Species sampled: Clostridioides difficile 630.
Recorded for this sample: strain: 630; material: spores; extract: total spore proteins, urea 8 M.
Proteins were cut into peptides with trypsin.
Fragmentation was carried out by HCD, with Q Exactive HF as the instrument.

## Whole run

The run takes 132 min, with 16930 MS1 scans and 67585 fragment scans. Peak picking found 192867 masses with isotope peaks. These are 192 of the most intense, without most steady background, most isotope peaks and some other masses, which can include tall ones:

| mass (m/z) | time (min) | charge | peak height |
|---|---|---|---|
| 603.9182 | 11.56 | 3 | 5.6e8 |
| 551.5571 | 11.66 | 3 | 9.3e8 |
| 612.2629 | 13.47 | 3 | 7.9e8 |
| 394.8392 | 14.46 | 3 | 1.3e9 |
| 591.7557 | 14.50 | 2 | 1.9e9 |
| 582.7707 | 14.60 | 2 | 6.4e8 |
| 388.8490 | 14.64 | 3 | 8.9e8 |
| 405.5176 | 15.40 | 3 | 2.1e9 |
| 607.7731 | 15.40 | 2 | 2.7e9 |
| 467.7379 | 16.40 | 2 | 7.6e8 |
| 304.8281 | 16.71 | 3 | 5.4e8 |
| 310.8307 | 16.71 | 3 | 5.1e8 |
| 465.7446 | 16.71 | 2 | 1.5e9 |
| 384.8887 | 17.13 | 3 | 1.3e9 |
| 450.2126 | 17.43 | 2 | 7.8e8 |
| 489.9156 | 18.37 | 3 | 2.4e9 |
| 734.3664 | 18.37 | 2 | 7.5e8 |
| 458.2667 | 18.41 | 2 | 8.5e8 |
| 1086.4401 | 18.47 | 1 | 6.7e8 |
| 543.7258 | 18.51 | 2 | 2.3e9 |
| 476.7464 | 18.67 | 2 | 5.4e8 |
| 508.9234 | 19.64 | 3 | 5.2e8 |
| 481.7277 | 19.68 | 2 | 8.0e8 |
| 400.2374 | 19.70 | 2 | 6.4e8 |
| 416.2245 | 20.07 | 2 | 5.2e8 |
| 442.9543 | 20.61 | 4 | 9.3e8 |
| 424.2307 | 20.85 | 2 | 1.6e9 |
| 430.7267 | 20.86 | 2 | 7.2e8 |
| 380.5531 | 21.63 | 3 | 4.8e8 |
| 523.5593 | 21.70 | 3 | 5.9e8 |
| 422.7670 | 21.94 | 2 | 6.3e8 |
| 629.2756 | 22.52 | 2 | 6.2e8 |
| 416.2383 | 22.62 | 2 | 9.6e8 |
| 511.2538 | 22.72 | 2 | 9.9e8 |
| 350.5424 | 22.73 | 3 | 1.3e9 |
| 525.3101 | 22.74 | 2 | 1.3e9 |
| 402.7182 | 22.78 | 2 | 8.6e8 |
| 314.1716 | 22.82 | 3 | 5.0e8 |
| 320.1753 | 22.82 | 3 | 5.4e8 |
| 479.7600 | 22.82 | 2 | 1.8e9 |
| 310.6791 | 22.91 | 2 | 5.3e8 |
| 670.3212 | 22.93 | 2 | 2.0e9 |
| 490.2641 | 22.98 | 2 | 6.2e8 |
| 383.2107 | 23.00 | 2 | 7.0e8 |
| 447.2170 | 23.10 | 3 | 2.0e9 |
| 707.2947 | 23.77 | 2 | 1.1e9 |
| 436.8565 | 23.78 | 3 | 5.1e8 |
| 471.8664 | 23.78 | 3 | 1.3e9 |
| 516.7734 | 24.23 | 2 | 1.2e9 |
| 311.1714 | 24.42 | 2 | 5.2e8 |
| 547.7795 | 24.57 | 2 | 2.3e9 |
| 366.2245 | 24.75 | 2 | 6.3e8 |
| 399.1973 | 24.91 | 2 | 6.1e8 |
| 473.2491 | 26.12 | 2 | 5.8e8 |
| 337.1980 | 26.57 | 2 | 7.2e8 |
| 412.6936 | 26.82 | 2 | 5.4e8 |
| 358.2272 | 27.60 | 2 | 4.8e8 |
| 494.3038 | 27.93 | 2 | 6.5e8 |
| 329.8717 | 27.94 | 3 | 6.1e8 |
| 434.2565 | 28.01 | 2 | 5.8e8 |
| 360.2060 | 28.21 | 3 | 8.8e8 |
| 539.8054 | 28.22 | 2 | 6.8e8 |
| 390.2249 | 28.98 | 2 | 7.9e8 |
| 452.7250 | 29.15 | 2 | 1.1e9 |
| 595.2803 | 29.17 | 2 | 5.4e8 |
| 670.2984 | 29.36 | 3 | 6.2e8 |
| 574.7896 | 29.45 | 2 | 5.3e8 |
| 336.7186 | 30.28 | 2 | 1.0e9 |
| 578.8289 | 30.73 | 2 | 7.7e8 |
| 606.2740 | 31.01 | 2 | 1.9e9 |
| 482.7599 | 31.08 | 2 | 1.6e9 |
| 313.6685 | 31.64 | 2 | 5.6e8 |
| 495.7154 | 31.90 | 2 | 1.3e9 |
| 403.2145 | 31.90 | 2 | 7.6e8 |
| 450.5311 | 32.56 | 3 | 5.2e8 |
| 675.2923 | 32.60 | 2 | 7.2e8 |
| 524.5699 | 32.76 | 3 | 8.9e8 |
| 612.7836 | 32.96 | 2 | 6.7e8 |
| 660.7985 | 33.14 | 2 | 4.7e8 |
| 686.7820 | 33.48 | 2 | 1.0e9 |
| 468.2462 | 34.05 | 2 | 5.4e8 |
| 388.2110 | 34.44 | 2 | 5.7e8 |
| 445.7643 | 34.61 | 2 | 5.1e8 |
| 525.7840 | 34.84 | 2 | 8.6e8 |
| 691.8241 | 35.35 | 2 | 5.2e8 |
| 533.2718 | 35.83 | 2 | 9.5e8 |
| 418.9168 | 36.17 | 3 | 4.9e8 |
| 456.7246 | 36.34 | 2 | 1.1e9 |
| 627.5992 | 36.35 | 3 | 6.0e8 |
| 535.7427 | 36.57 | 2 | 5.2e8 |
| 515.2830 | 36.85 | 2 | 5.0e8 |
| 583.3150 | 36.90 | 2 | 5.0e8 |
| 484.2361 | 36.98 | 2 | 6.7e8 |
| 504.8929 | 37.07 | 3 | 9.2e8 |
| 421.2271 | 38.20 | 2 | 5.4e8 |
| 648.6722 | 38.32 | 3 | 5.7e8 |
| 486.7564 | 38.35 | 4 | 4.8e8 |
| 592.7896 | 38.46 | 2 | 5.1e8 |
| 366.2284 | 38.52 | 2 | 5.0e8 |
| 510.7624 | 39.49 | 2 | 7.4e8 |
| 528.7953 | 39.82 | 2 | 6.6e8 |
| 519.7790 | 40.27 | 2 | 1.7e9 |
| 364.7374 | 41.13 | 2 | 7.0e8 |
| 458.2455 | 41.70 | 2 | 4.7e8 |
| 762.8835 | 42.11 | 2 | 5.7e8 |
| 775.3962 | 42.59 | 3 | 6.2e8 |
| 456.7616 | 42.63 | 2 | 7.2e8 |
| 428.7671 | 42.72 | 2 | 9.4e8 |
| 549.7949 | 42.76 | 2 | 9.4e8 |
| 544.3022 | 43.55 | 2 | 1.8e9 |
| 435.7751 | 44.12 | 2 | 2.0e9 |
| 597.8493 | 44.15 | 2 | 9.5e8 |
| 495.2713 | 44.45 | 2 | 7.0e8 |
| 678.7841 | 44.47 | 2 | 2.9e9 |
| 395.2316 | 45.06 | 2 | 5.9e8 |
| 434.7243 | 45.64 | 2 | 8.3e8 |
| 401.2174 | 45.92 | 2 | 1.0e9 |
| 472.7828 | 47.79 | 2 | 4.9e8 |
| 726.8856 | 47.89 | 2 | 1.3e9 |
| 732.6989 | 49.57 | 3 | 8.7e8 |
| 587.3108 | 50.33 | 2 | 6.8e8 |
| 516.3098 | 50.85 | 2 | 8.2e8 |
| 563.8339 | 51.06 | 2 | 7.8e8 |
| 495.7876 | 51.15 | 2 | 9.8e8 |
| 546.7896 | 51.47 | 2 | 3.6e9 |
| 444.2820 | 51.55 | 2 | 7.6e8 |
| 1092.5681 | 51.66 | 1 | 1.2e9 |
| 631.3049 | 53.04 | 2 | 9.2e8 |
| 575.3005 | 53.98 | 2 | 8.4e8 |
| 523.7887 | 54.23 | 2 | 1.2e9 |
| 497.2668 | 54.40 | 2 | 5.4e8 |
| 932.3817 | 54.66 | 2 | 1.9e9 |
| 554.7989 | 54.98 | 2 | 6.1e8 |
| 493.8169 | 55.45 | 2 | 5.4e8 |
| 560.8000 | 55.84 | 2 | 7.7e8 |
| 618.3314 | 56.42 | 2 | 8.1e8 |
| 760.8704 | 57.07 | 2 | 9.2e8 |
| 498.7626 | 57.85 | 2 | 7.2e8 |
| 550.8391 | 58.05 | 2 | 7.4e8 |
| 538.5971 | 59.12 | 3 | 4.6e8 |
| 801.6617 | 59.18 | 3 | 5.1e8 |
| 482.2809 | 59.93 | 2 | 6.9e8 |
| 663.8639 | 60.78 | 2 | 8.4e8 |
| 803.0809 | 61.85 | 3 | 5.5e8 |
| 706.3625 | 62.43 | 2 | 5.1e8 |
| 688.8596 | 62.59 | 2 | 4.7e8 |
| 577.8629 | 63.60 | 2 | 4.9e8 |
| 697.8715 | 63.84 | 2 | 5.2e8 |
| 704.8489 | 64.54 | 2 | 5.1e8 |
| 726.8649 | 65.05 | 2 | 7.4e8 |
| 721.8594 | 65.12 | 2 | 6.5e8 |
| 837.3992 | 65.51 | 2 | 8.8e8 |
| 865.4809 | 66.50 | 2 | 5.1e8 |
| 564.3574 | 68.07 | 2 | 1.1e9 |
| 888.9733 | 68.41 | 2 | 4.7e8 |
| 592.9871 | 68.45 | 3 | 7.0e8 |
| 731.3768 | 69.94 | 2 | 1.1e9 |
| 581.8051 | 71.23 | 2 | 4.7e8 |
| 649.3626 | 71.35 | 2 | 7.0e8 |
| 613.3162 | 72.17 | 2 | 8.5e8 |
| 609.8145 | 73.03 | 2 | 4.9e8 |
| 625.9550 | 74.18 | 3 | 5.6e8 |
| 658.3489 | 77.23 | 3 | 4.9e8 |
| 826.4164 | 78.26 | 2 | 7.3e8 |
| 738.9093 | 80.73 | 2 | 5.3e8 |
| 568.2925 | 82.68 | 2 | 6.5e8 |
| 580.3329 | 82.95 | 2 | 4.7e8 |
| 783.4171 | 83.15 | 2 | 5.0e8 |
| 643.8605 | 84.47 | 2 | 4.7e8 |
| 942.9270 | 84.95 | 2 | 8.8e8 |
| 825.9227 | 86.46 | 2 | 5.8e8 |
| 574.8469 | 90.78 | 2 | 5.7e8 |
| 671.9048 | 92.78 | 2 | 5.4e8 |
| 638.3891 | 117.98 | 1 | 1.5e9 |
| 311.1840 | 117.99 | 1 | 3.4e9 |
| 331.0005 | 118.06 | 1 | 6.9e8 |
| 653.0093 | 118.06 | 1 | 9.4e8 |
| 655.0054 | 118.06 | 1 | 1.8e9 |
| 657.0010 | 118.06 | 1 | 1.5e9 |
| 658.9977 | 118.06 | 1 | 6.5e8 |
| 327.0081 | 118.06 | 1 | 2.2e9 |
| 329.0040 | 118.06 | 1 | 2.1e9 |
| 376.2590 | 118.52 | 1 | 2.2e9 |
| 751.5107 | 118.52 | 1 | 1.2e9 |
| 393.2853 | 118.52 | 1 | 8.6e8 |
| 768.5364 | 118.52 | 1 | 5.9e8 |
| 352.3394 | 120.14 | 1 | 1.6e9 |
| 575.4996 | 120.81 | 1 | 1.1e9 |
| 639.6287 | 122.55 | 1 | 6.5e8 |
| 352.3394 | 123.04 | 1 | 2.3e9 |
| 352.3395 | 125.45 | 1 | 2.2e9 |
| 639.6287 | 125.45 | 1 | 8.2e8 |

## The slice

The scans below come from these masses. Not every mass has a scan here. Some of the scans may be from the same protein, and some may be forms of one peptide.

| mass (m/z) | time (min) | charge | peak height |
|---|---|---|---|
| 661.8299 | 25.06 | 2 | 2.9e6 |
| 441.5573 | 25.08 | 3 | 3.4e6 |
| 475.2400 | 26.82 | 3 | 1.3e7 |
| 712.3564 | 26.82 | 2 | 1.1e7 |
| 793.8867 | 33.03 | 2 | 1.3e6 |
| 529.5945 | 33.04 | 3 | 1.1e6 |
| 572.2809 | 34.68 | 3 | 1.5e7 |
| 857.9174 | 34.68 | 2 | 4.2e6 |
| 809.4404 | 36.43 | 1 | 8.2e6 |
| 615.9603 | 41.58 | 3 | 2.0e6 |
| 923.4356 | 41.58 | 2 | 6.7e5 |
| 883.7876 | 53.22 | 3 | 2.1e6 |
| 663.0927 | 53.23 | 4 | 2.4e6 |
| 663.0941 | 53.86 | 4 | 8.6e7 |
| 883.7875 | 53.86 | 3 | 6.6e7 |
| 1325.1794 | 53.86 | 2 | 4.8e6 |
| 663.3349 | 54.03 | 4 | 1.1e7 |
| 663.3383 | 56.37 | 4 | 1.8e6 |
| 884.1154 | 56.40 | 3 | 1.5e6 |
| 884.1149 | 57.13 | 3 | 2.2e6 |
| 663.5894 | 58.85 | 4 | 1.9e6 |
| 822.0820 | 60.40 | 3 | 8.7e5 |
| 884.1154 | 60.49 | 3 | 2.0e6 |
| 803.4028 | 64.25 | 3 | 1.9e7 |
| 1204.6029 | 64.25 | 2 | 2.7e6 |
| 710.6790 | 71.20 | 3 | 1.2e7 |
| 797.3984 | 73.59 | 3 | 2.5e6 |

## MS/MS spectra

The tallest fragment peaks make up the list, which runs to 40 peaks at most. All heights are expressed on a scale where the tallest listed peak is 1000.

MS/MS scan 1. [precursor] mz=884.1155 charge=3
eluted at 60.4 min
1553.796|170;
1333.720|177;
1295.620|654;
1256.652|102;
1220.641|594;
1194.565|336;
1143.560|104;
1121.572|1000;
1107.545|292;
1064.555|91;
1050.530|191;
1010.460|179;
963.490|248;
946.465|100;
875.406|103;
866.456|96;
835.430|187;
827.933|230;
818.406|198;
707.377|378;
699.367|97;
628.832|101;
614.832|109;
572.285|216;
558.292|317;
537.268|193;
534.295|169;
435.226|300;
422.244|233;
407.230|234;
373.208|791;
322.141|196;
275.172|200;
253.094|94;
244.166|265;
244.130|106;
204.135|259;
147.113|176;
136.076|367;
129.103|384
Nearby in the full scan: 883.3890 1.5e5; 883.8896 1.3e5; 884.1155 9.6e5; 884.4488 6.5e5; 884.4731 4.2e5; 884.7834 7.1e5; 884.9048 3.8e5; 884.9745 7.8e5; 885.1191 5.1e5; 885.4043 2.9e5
Candidates, best first:
1) N[+0.9840]KTNVNKDDILVTSGSQQGLDFAGK (95%)
Source protein: Aminotransferase (CD630_36640, Q181R8)
Peak assignments: 129.103 is y1-H2O, 147.113 is y1, 204.135 is y2, 244.130 is b2, 275.172 is y3, 422.244 is y4, 537.268 is y5, 558.292 is b5, 572.285 is b10^2, 628.832 is b11^2, 707.377 is y7, 818.406 is y8-NH3, 835.430 is y8, 946.465 is y9-NH3, 963.490 is y9, 1050.530 is y10, 1107.545 is y11, 1143.560 is b10, 1194.565 is y12, 1256.652 is b11, 1295.620 is y13

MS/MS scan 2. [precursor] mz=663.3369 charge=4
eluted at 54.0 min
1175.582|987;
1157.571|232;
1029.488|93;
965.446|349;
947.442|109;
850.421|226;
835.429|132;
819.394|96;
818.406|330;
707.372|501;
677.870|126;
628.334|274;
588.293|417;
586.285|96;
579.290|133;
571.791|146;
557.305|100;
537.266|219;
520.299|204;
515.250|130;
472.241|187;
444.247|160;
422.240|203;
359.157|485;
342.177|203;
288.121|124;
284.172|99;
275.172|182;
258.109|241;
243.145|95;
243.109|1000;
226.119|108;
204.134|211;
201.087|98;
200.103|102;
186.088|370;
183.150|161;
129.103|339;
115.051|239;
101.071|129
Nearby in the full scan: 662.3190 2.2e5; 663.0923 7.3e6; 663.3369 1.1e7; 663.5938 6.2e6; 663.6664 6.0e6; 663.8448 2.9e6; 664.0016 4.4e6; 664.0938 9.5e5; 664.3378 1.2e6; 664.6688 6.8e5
The same neutral mass as scan 1, in a different charge state, but 6 min earlier. A modification may sit on another residue here, which would move the fragments between the two sites. Recurring here: scan 1's y2, y3, y4, y5, y7 and y8.
Candidates, best first:
1) NKTNVNKDDILVTSGSQ[+0.9840]QGLDFAGK (65%)
2) NKTNVNKDDILVTSGSQQGLDFAGK at M+1 (15%)
3) NKTNVNKDDILVTSGSQQ[+0.9840]GLDFAGK (5%)
Source protein: Aminotransferase (CD630_36640, Q181R8)
Peak assignments under the best match: 101.071 is imm Q, 129.103 is y1-H2O, 204.134 is y2, 226.119 is b2-NH3, 243.145 is b2, 275.172 is y3, 359.157 is int. KDD, 422.240 is y4, 472.241 is int. KDDI, 515.250 is b9^2, 537.266 is y5, 557.305 is b5, 571.791 is b10^2, 628.334 is b11^2, 677.870 is b12^2, 707.372 is y7, 818.406 is y8-NH3, 835.429 is y8, 947.442 is y9-NH3, 1029.488 is b9

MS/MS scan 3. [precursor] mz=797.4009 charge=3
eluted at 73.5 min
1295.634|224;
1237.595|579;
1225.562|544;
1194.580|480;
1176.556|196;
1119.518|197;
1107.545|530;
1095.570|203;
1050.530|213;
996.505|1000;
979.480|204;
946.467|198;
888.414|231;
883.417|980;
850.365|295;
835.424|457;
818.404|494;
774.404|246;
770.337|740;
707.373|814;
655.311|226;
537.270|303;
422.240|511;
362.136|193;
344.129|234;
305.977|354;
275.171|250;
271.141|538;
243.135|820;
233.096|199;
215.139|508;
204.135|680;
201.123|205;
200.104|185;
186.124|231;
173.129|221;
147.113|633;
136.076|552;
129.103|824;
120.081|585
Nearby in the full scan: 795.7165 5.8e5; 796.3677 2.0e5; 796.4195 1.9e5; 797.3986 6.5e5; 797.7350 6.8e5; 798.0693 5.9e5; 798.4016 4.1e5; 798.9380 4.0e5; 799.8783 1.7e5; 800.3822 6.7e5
Candidates, best first:
1) TNVN[-17.0265]KDDILVTSGSQQGLDFAGK (35%)
2) TN[-17.0265]VNKDDILVTSGSQQGLDFAGK (35%)
Source protein: Aminotransferase (CD630_36640, Q181R8), if the peptide is right
Peak assignments under the best match: 120.081 is imm F, 129.103 is y1-H2O, 147.113 is y1, 173.129 is int. VT-CO, 186.124 is y2-H2O, 201.123 is int. VT, 204.135 is y2, 275.171 is y3, 422.240 is y4, 537.270 is y5, 655.311 is b6, 707.373 is y7, 770.337 is b7, 818.404 is y8-NH3, 835.424 is y8, 883.417 is b8, 946.467 is y9-NH3, 979.480 is b9-NH3, 996.505 is b9, 1050.530 is y10, 1095.570 is b10, 1107.545 is y11, 1176.556 is y12-H2O, 1194.580 is y12, 1295.634 is y13

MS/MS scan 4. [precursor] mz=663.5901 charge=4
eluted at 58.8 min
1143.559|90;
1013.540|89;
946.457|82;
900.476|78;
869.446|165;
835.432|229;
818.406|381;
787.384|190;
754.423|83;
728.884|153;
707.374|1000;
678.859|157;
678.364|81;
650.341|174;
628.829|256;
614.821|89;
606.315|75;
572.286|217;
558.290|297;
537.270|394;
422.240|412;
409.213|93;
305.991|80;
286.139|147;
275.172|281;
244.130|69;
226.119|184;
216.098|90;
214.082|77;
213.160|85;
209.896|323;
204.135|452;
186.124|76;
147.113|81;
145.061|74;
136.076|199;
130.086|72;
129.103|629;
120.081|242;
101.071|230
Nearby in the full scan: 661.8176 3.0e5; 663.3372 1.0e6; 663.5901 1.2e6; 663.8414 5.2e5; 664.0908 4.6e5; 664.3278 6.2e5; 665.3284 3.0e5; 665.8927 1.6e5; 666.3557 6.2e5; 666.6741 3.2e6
Candidates, best first:
1) N[+0.9840]KTNVNKDDILVTSGSQQGLDFAGK at M+1 (70%)
2) NKTN[+0.9840]VNKDDILVTSGSQQGLDFAGK at M+1 (20%)
Source protein: Aminotransferase (CD630_36640, Q181R8)
Peak assignments under the best match: 101.071 is imm Q, 120.081 is imm F, 129.103 is y1-H2O, 130.086 is y1-NH3, 145.061 is int. SG, 147.113 is y1, 186.124 is y2-H2O, 204.135 is y2, 213.160 is int. LV, 216.098 is int. TN, 226.119 is b2-H2O, 244.130 is b2, 275.172 is y3, 286.139 is int. GLD, 409.213 is y8-H2O^2, 422.240 is y4, 537.270 is y5, 558.290 is b5, 572.286 is b10^2, 628.829 is b11^2, 678.364 is b12^2, 707.374 is y7, 728.884 is b13^2, 818.406 is y8-NH3, 835.432 is y8, 946.457 is y9-NH3, 1143.559 is b10

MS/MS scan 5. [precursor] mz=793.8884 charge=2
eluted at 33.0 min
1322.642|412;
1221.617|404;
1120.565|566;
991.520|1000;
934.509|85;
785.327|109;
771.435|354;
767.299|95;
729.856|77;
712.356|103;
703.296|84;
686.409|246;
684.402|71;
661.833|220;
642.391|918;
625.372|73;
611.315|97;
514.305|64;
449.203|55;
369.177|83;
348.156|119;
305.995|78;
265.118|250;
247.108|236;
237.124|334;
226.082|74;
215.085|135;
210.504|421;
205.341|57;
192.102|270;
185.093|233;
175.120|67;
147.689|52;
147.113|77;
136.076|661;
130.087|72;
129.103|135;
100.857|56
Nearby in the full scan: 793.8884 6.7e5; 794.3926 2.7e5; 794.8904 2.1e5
Candidates, best first:
1) YTTTEGYEPLREK (99%)
Source protein: Aminotransferase (CD630_36640, Q181R8)
Peak assignments: 129.103 is y1-H2O, 130.087 is y1-NH3, 136.076 is imm Y, 147.113 is y1, 237.124 is a2, 247.108 is b2-H2O, 265.118 is b2, 348.156 is b3-H2O, 449.203 is b4-H2O, 611.315 is y10^2, 625.372 is y5-NH3, 642.391 is y5, 661.833 is y11^2, 712.356 is y12^2, 771.435 is y6, 934.509 is y7, 991.520 is y8, 1120.565 is y9, 1221.617 is y10, 1322.642 is y11

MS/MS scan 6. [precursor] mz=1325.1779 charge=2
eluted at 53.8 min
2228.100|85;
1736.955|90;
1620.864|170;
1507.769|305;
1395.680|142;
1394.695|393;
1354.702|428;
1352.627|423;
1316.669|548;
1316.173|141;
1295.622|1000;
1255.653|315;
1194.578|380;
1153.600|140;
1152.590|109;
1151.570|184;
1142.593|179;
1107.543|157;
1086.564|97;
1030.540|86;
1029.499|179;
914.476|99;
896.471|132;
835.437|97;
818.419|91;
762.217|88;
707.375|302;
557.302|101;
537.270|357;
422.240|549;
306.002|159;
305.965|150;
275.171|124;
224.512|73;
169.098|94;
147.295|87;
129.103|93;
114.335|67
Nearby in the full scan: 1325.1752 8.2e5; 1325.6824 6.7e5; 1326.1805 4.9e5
Compared with scan 1, this peptide measures about 0.98 Da lighter. The peaks in common include scan 1's y3, y4, y5, y7, y8, y11, y12 and y13. Shifted by that mass: scan 1's b5 to 557.302, b10 to 1142.593, b11 to 1255.653.
Candidates, best first:
1) NKTNVNKDDILVTSGSQQGLDFAGK (99%)
Source protein: Aminotransferase (CD630_36640, Q181R8)
Peak assignments: 129.103 is y1-H2O, 275.171 is y3, 422.240 is y4, 537.270 is y5, 557.302 is b5, 707.375 is y7, 818.419 is y8-NH3, 835.437 is y8, 896.471 is b8-H2O, 914.476 is b8, 1029.499 is b9, 1107.543 is y11, 1142.593 is b10, 1153.600 is y22^2, 1194.578 is y12, 1255.653 is b11, 1295.622 is y13, 1316.173 is p-H2O^2, 1316.669 is p-NH3^2, 1394.695 is y14, 1507.769 is y15, 1620.864 is y16, 2228.100 is b21

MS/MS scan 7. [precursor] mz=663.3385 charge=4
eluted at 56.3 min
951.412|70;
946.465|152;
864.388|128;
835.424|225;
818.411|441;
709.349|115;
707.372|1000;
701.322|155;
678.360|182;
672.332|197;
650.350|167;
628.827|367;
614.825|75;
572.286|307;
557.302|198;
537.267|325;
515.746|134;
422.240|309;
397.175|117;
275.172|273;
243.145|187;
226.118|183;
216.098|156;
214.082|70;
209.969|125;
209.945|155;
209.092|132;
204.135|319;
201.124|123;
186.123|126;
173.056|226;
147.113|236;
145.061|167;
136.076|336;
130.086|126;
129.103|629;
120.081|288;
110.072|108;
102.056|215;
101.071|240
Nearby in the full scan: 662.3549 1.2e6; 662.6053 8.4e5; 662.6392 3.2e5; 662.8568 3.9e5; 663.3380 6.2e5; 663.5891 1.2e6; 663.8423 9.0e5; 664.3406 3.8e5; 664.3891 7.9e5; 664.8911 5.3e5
The same neutral mass as scan 1, at another charge, but 4 min earlier. A modification may sit on another residue here, which would move the fragments between the two sites. Shared peaks include scan 1's b11^2, y1, y2, y3, y4, y5, y7 and y8.
Candidates, best first:
1) NKTNVN[+0.9840]KDDILVTSGSQQGLDFAGK (85%)
2) NKTN[+0.9840]VNKDDILVTSGSQQGLDFAGK (10%)
Source protein: Aminotransferase (CD630_36640, Q181R8)
Peak assignments under the best match: 101.071 is imm Q, 120.081 is imm F, 129.103 is y1-H2O, 130.086 is y1-NH3, 145.061 is int. SG, 147.113 is y1, 186.123 is y2-H2O, 201.124 is int. VT, 204.135 is y2, 216.098 is int. TN, 226.118 is b2-NH3, 243.145 is b2, 275.172 is y3, 422.240 is y4, 515.746 is b9^2, 537.267 is y5, 557.302 is b5, 572.286 is b10^2, 628.827 is b11^2, 650.350 is y6, 672.332 is b6, 678.360 is b12^2, 707.372 is y7, 818.411 is y8-NH3, 835.424 is y8, 946.465 is y9-NH3

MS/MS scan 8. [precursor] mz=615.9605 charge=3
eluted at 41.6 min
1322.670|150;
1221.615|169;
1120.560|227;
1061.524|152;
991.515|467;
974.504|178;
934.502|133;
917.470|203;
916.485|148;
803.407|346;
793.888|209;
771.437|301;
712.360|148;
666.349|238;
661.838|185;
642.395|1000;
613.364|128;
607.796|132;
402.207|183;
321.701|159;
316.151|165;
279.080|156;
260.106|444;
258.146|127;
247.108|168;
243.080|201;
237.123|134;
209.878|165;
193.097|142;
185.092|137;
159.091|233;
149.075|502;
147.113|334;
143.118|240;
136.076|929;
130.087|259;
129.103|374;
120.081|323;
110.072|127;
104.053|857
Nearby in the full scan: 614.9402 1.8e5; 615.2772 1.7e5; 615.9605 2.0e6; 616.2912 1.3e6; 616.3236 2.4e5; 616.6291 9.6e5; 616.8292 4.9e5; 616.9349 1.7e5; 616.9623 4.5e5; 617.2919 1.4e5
Against scan 5, this peptide measures about 259.10 Da heavier. Recurring here: that scan's y6, y7, y8, y9, y10, y11, y11^2 and y12^2.
Candidates, best first:
1) MQYTTTEGYEPLREK (99%)
Source protein: Aminotransferase (CD630_36640, Q181R8)
Peak assignments: 104.053 is imm M, 129.103 is y1-H2O, 130.087 is y1-NH3, 136.076 is imm Y, 147.113 is y1, 243.080 is b2-NH3, 258.146 is y2-H2O, 260.106 is b2, 321.701 is y5^2, 642.395 is y5, 661.838 is y11^2, 712.360 is y12^2, 771.437 is y6, 793.888 is y13^2, 916.485 is y7-H2O, 917.470 is y7-NH3, 934.502 is y7, 974.504 is y8-NH3, 991.515 is y8, 1120.560 is y9, 1221.615 is y10, 1322.670 is y11

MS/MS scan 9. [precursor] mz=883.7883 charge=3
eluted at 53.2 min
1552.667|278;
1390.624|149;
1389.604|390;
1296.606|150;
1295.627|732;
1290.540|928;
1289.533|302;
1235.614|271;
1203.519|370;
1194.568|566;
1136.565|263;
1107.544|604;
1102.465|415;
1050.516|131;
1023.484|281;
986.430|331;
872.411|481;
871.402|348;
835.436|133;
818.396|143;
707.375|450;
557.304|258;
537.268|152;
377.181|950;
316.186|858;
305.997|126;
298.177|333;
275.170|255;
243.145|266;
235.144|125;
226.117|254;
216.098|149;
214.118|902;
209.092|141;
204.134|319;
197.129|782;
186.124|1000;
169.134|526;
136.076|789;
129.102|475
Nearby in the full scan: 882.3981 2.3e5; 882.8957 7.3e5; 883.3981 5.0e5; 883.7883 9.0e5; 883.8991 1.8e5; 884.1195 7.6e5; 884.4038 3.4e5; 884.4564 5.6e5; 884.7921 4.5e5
Same neutral mass as scan 6, in a different charge state. The peaks in common include scan 6's b5, y3, y5, y7, y8, y11, y12 and y13.
Candidates, best first:
1) NKTNVNKDDILVTSGSQQGLDFAGK (90%)
Source protein: Aminotransferase (CD630_36640, Q181R8)
Peak assignments: 129.102 is y1-H2O, 186.124 is y2-H2O, 204.134 is y2, 226.117 is b2-NH3, 243.145 is b2, 275.170 is y3, 537.268 is y5, 557.304 is b5, 707.375 is y7, 818.396 is y8-NH3, 835.436 is y8, 1050.516 is y10, 1107.544 is y11, 1194.568 is y12, 1295.627 is y13
Probably co-isolated: NVYVSTDDGTYGFNGR (2+), giving 214.118 is b2, 377.181 is b3, 871.402 is y8, 986.430 is y9, 1289.533 is y12

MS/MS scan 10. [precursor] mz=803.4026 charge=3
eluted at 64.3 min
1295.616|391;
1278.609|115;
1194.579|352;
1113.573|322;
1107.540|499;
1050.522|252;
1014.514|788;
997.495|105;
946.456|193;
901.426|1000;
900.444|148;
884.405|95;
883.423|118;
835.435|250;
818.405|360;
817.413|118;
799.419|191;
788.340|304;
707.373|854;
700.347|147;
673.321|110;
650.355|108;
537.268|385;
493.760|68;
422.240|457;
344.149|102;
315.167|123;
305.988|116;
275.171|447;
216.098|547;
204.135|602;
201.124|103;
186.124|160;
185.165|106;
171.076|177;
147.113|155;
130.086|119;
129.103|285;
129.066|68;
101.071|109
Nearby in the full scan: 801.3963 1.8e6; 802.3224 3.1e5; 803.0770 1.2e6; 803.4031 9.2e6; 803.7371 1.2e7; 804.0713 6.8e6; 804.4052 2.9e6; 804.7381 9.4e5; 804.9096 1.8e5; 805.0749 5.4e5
Relative to scan 1, this peptide measures about 242.14 Da lighter. The peaks in common include that scan's y4, y5, y7, y8, y10, y11, y12 and y13. Shifted by that mass: that scan's b10 to 901.426 (b8 here), b11 to 1014.514 (b9 here).
Candidates, best first:
1) TNVN[+0.9840]KDDILVTSGSQQGLDFAGK (90%)
Source protein: Aminotransferase (CD630_36640, Q181R8)
Peak assignments: 101.071 is imm Q, 129.066 is int. AG, 129.103 is y1-H2O, 130.086 is y1-NH3, 147.113 is y1, 186.124 is y2-H2O, 201.124 is int. VT, 204.135 is y2, 216.098 is b2, 275.171 is y3, 315.167 is b3, 422.240 is y4, 537.268 is y5, 650.355 is y6, 673.321 is b6, 707.373 is y7, 788.340 is b7, 817.413 is y8-H2O, 818.405 is y8-NH3, 835.435 is y8, 883.423 is b8-H2O, 884.405 is b8-NH3, 901.426 is b8, 946.456 is y9-NH3, 997.495 is b9-NH3, 1014.514 is b9, 1050.522 is y10, 1107.540 is y11, 1113.573 is b10, 1194.579 is y12, 1278.609 is y13-NH3, 1295.616 is y13

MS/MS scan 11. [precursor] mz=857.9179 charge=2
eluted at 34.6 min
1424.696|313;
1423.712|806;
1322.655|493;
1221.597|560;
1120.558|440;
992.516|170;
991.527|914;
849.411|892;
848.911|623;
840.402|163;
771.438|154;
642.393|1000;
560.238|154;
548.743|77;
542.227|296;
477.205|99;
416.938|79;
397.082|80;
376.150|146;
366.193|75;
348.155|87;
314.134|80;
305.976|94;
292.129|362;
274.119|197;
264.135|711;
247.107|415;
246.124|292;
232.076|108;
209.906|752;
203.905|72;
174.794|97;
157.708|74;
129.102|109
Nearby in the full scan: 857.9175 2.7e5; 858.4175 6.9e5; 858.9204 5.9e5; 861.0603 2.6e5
Relative to scan 5, this peptide measures about 128.06 Da heavier. The peaks in common include scan 5's y5, y6, y8, y9, y10 and y11.
Candidates, best first:
1) QYTTTEGYEPLREK (99%)
Source protein: Aminotransferase (CD630_36640, Q181R8)
Peak assignments: 129.102 is y1-H2O, 264.135 is a2, 274.119 is b2-H2O, 292.129 is b2, 376.150 is b3-NH3, 477.205 is b4-NH3, 642.393 is y5, 771.438 is y6, 848.911 is p-H2O^2, 849.411 is p-NH3^2, 991.527 is y8, 1120.558 is y9, 1221.597 is y10, 1322.655 is y11, 1423.712 is y12

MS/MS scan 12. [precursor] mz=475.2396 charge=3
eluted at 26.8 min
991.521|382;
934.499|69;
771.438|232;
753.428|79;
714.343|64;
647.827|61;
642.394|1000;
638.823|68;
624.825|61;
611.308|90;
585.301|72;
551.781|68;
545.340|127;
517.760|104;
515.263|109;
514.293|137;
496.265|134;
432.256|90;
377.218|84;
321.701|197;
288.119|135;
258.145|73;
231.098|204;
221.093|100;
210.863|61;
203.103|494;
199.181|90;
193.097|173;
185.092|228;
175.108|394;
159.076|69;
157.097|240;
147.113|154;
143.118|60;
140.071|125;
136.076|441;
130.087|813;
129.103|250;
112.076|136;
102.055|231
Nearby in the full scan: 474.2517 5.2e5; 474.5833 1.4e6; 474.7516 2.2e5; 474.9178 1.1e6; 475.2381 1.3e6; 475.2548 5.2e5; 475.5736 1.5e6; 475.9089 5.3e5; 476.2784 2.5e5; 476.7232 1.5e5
Compared with scan 5, the neutral mass is about 163.07 Da lighter. The peaks in common include that scan's y1, y5, y6, y7, y8 and y10^2.
Candidates, best first:
1) TTTEGYEPLREK (99%)
Source protein: Aminotransferase (CD630_36640, Q181R8)
Peak assignments: 102.055 is imm E, 129.103 is y1-H2O, 130.087 is y1-NH3, 136.076 is imm Y, 147.113 is y1, 175.108 is a2, 185.092 is b2-H2O, 193.097 is int. GY-CO, 203.103 is b2, 221.093 is int. GY, 231.098 is int. TE, 258.145 is y2-H2O, 288.119 is int. TEG, 321.701 is y5^2, 377.218 is y6-H2O^2, 432.256 is y3, 496.265 is y8^2, 545.340 is y4, 551.781 is y9-H2O^2, 611.308 is y10^2, 642.394 is y5, 753.428 is y6-H2O, 771.438 is y6, 934.499 is y7, 991.521 is y8

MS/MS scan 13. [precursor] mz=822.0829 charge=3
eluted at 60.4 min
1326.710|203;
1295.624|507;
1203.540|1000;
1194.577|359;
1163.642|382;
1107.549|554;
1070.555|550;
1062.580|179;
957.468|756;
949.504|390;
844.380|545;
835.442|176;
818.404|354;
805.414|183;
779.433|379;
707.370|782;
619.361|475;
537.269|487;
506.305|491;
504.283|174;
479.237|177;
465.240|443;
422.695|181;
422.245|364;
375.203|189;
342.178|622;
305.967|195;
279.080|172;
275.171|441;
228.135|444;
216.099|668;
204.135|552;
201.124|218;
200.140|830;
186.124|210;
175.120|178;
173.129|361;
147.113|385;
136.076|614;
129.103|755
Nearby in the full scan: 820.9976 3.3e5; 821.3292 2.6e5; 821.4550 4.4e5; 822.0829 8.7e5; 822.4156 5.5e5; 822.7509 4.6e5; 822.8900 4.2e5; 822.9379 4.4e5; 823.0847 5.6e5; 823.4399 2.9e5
Compared with scan 10, the neutral mass is about 56.04 Da heavier. Recurring here: that scan's y3, y4, y5, y7, y8, y11, y12 and y13. Moved by the same mass: that scan's b7 to 844.380, b8 to 957.468, b9 to 1070.555.
Candidates, best first:
1) TNVNK[+57.0215]DDILVTSGSQQGLDFAGK (55%)
2) TNVNKDD[+57.0215]ILVTSGSQQGLDFAGK (10%)
3) TNVNKD[+57.0215]DILVTSGSQQGLDFAGK (10%)
Source protein: Aminotransferase (CD630_36640, Q181R8), if the peptide is right
Peak assignments under the best match: 129.103 is y1-H2O, 147.113 is y1, 173.129 is int. VT-CO, 186.124 is y2-H2O, 201.124 is int. VT, 204.135 is y2, 216.099 is b2, 275.171 is y3, 422.245 is y4, 422.695 is b7^2, 479.237 is b8^2, 537.269 is y5, 707.370 is y7, 818.404 is y8-NH3, 835.442 is y8, 844.380 is b7, 957.468 is b8, 1070.555 is b9, 1107.549 is y11, 1194.577 is y12, 1295.624 is y13

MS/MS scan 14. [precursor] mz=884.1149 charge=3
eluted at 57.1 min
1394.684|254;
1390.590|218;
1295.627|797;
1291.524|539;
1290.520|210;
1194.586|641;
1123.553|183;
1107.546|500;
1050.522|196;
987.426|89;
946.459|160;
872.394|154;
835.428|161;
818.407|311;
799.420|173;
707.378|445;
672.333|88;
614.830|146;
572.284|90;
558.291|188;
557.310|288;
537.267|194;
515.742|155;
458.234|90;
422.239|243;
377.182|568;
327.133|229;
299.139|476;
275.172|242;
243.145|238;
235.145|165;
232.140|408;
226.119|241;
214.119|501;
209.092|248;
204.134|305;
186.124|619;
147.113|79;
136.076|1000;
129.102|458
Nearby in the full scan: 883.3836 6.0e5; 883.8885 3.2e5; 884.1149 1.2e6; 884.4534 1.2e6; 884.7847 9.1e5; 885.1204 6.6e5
Same precursor as scan 1, but 3 min earlier. A modification may sit on another residue here, which would move the fragments between the two sites. Recurring here: that scan's y4, y5, y7, y8, y10, y11, y12 and y13.
Candidates, best first:
1) NKTNVN[+0.9840]KDDILVTSGSQQGLDFAGK (65%)
2) NKTN[+0.9840]VNKDDILVTSGSQQGLDFAGK (30%)
Source protein: Aminotransferase (CD630_36640, Q181R8)
Peak assignments under the best match: 129.102 is y1-H2O, 147.113 is y1, 186.124 is y2-H2O, 204.134 is y2, 214.119 is int. NV, 226.119 is b2-NH3, 243.145 is b2, 275.172 is y3, 422.239 is y4, 458.234 is b4, 515.742 is b9^2, 537.267 is y5, 557.310 is b5, 572.284 is b10^2, 672.333 is b6, 707.378 is y7, 818.407 is y8-NH3, 835.428 is y8, 946.459 is y9-NH3, 1050.522 is y10, 1107.546 is y11, 1194.586 is y12, 1295.627 is y13, 1394.684 is y14

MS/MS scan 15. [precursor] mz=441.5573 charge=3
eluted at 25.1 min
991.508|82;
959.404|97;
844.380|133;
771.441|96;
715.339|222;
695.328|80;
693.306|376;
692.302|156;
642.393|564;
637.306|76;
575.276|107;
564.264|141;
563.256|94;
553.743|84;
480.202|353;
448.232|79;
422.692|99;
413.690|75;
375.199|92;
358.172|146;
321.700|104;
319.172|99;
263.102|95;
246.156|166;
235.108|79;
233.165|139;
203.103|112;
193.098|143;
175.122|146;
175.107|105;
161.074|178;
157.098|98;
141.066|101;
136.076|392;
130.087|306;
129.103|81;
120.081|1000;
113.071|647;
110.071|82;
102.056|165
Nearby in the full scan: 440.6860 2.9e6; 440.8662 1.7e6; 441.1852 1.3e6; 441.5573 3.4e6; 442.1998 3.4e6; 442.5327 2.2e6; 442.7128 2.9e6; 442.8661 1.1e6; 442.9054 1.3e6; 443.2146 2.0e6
Compared with scan 12, this peptide measures about 101.05 Da lighter. Shared peaks include that scan's b2, y5, y5^2 and y6.
Candidates, best first:
1) TTEGYEPLREK (90%)
Source protein: Aminotransferase (CD630_36640, Q181R8)
Peak assignments: 102.056 is imm E, 129.103 is y1-H2O, 130.087 is y1-NH3, 136.076 is imm Y, 175.107 is a2, 203.103 is b2, 321.700 is y5^2, 642.393 is y5, 771.441 is y6

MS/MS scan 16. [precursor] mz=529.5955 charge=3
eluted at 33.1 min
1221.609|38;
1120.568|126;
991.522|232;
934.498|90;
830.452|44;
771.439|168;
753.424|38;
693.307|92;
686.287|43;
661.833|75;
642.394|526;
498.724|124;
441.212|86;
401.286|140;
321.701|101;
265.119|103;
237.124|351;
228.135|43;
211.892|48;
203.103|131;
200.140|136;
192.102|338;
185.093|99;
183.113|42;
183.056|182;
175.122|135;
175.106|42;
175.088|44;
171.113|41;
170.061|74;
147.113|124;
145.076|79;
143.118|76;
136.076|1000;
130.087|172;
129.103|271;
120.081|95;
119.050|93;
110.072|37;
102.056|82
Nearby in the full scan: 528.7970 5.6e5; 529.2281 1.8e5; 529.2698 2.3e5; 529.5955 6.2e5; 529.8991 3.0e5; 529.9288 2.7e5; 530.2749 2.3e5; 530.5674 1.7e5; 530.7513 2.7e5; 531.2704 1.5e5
Same neutral mass as scan 5, in a different charge state and at about the same time. Shared peaks include scan 5's y1, y5, y6, y7, y8, y9, y10 and y11^2.
Candidates, best first:
1) YTTTEGYEPLREK (99%)
Source protein: Aminotransferase (CD630_36640, Q181R8)
Peak assignments: 102.056 is imm E, 129.103 is y1-H2O, 130.087 is y1-NH3, 136.076 is imm Y, 147.113 is y1, 185.093 is int. TT-H2O, 203.103 is int. TT, 237.124 is a2, 265.119 is b2, 321.701 is y5^2, 642.394 is y5, 661.833 is y11^2, 753.424 is y6-H2O, 771.439 is y6, 934.498 is y7, 991.522 is y8, 1120.568 is y9, 1221.609 is y10

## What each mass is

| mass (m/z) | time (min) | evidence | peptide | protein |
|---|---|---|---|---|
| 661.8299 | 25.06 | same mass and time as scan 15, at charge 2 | TTEGYEPLREK | Aminotransferase (Q181R8) |
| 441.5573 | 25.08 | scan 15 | TTEGYEPLREK | Aminotransferase (Q181R8) |
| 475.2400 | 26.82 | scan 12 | TTTEGYEPLREK | Aminotransferase (Q181R8) |
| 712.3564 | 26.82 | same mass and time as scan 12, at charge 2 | TTTEGYEPLREK | Aminotransferase (Q181R8) |
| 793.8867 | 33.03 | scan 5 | YTTTEGYEPLREK | Aminotransferase (Q181R8) |
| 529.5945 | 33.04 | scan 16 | YTTTEGYEPLREK | Aminotransferase (Q181R8) |
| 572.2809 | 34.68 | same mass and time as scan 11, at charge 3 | QYTTTEGYEPLREK | Aminotransferase (Q181R8) |
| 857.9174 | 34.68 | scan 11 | QYTTTEGYEPLREK | Aminotransferase (Q181R8) |
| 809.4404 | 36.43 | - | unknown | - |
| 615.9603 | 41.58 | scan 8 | MQYTTTEGYEPLREK | Aminotransferase (Q181R8) |
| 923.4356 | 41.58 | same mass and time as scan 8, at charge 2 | MQYTTTEGYEPLREK | Aminotransferase (Q181R8) |
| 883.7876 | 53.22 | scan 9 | NKTNVNKDDILVTSGSQQGLDFAGK | Aminotransferase (Q181R8) |
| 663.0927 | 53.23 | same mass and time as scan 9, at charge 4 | NKTNVNKDDILVTSGSQQGLDFAGK | Aminotransferase (Q181R8) |
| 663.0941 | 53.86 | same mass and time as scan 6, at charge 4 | NKTNVNKDDILVTSGSQQGLDFAGK | Aminotransferase (Q181R8) |
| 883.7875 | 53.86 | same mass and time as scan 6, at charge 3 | NKTNVNKDDILVTSGSQQGLDFAGK | Aminotransferase (Q181R8) |
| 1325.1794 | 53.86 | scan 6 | NKTNVNKDDILVTSGSQQGLDFAGK | Aminotransferase (Q181R8) |
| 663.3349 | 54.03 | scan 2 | NKTNVNKDDILVTSGSQ[+0.9840]QGLDFAGK (uncertain) | Aminotransferase (Q181R8) |
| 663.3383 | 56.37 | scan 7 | NKTNVN[+0.9840]KDDILVTSGSQQGLDFAGK (site uncertain) | Aminotransferase (Q181R8) |
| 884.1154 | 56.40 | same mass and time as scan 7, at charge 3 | NKTNVN[+0.9840]KDDILVTSGSQQGLDFAGK (site uncertain) | Aminotransferase (Q181R8) |
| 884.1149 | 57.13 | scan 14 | NKTNVN[+0.9840]KDDILVTSGSQQGLDFAGK (site uncertain) | Aminotransferase (Q181R8) |
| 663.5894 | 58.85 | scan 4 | N[+0.9840]KTNVNKDDILVTSGSQQGLDFAGK at M+1 (uncertain) | Aminotransferase (Q181R8) |
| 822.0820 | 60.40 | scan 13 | TNVNK[+57.0215]DDILVTSGSQQGLDFAGK (uncertain) | Aminotransferase (Q181R8), if the peptide is right |
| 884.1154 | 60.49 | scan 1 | N[+0.9840]KTNVNKDDILVTSGSQQGLDFAGK | Aminotransferase (Q181R8) |
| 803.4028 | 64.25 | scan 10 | TNVN[+0.9840]KDDILVTSGSQQGLDFAGK | Aminotransferase (Q181R8) |
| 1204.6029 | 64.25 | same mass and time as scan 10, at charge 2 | TNVN[+0.9840]KDDILVTSGSQQGLDFAGK | Aminotransferase (Q181R8) |
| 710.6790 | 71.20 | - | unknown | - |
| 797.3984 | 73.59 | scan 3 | TNVN[-17.0265]KDDILVTSGSQQGLDFAGK (only a guess) | Aminotransferase (Q181R8), if the peptide is right |

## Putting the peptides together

- Scans 1, 2, 4, 5, 6, 7, 8, 9, 10, 11, 12, 14, 15 and 16: 7 peptides of Aminotransferase (CD630_36640, Q181R8). These scans cover residues 63-77 and 86-110 of its 398 residues. Scans 3 and 13 may belong here too.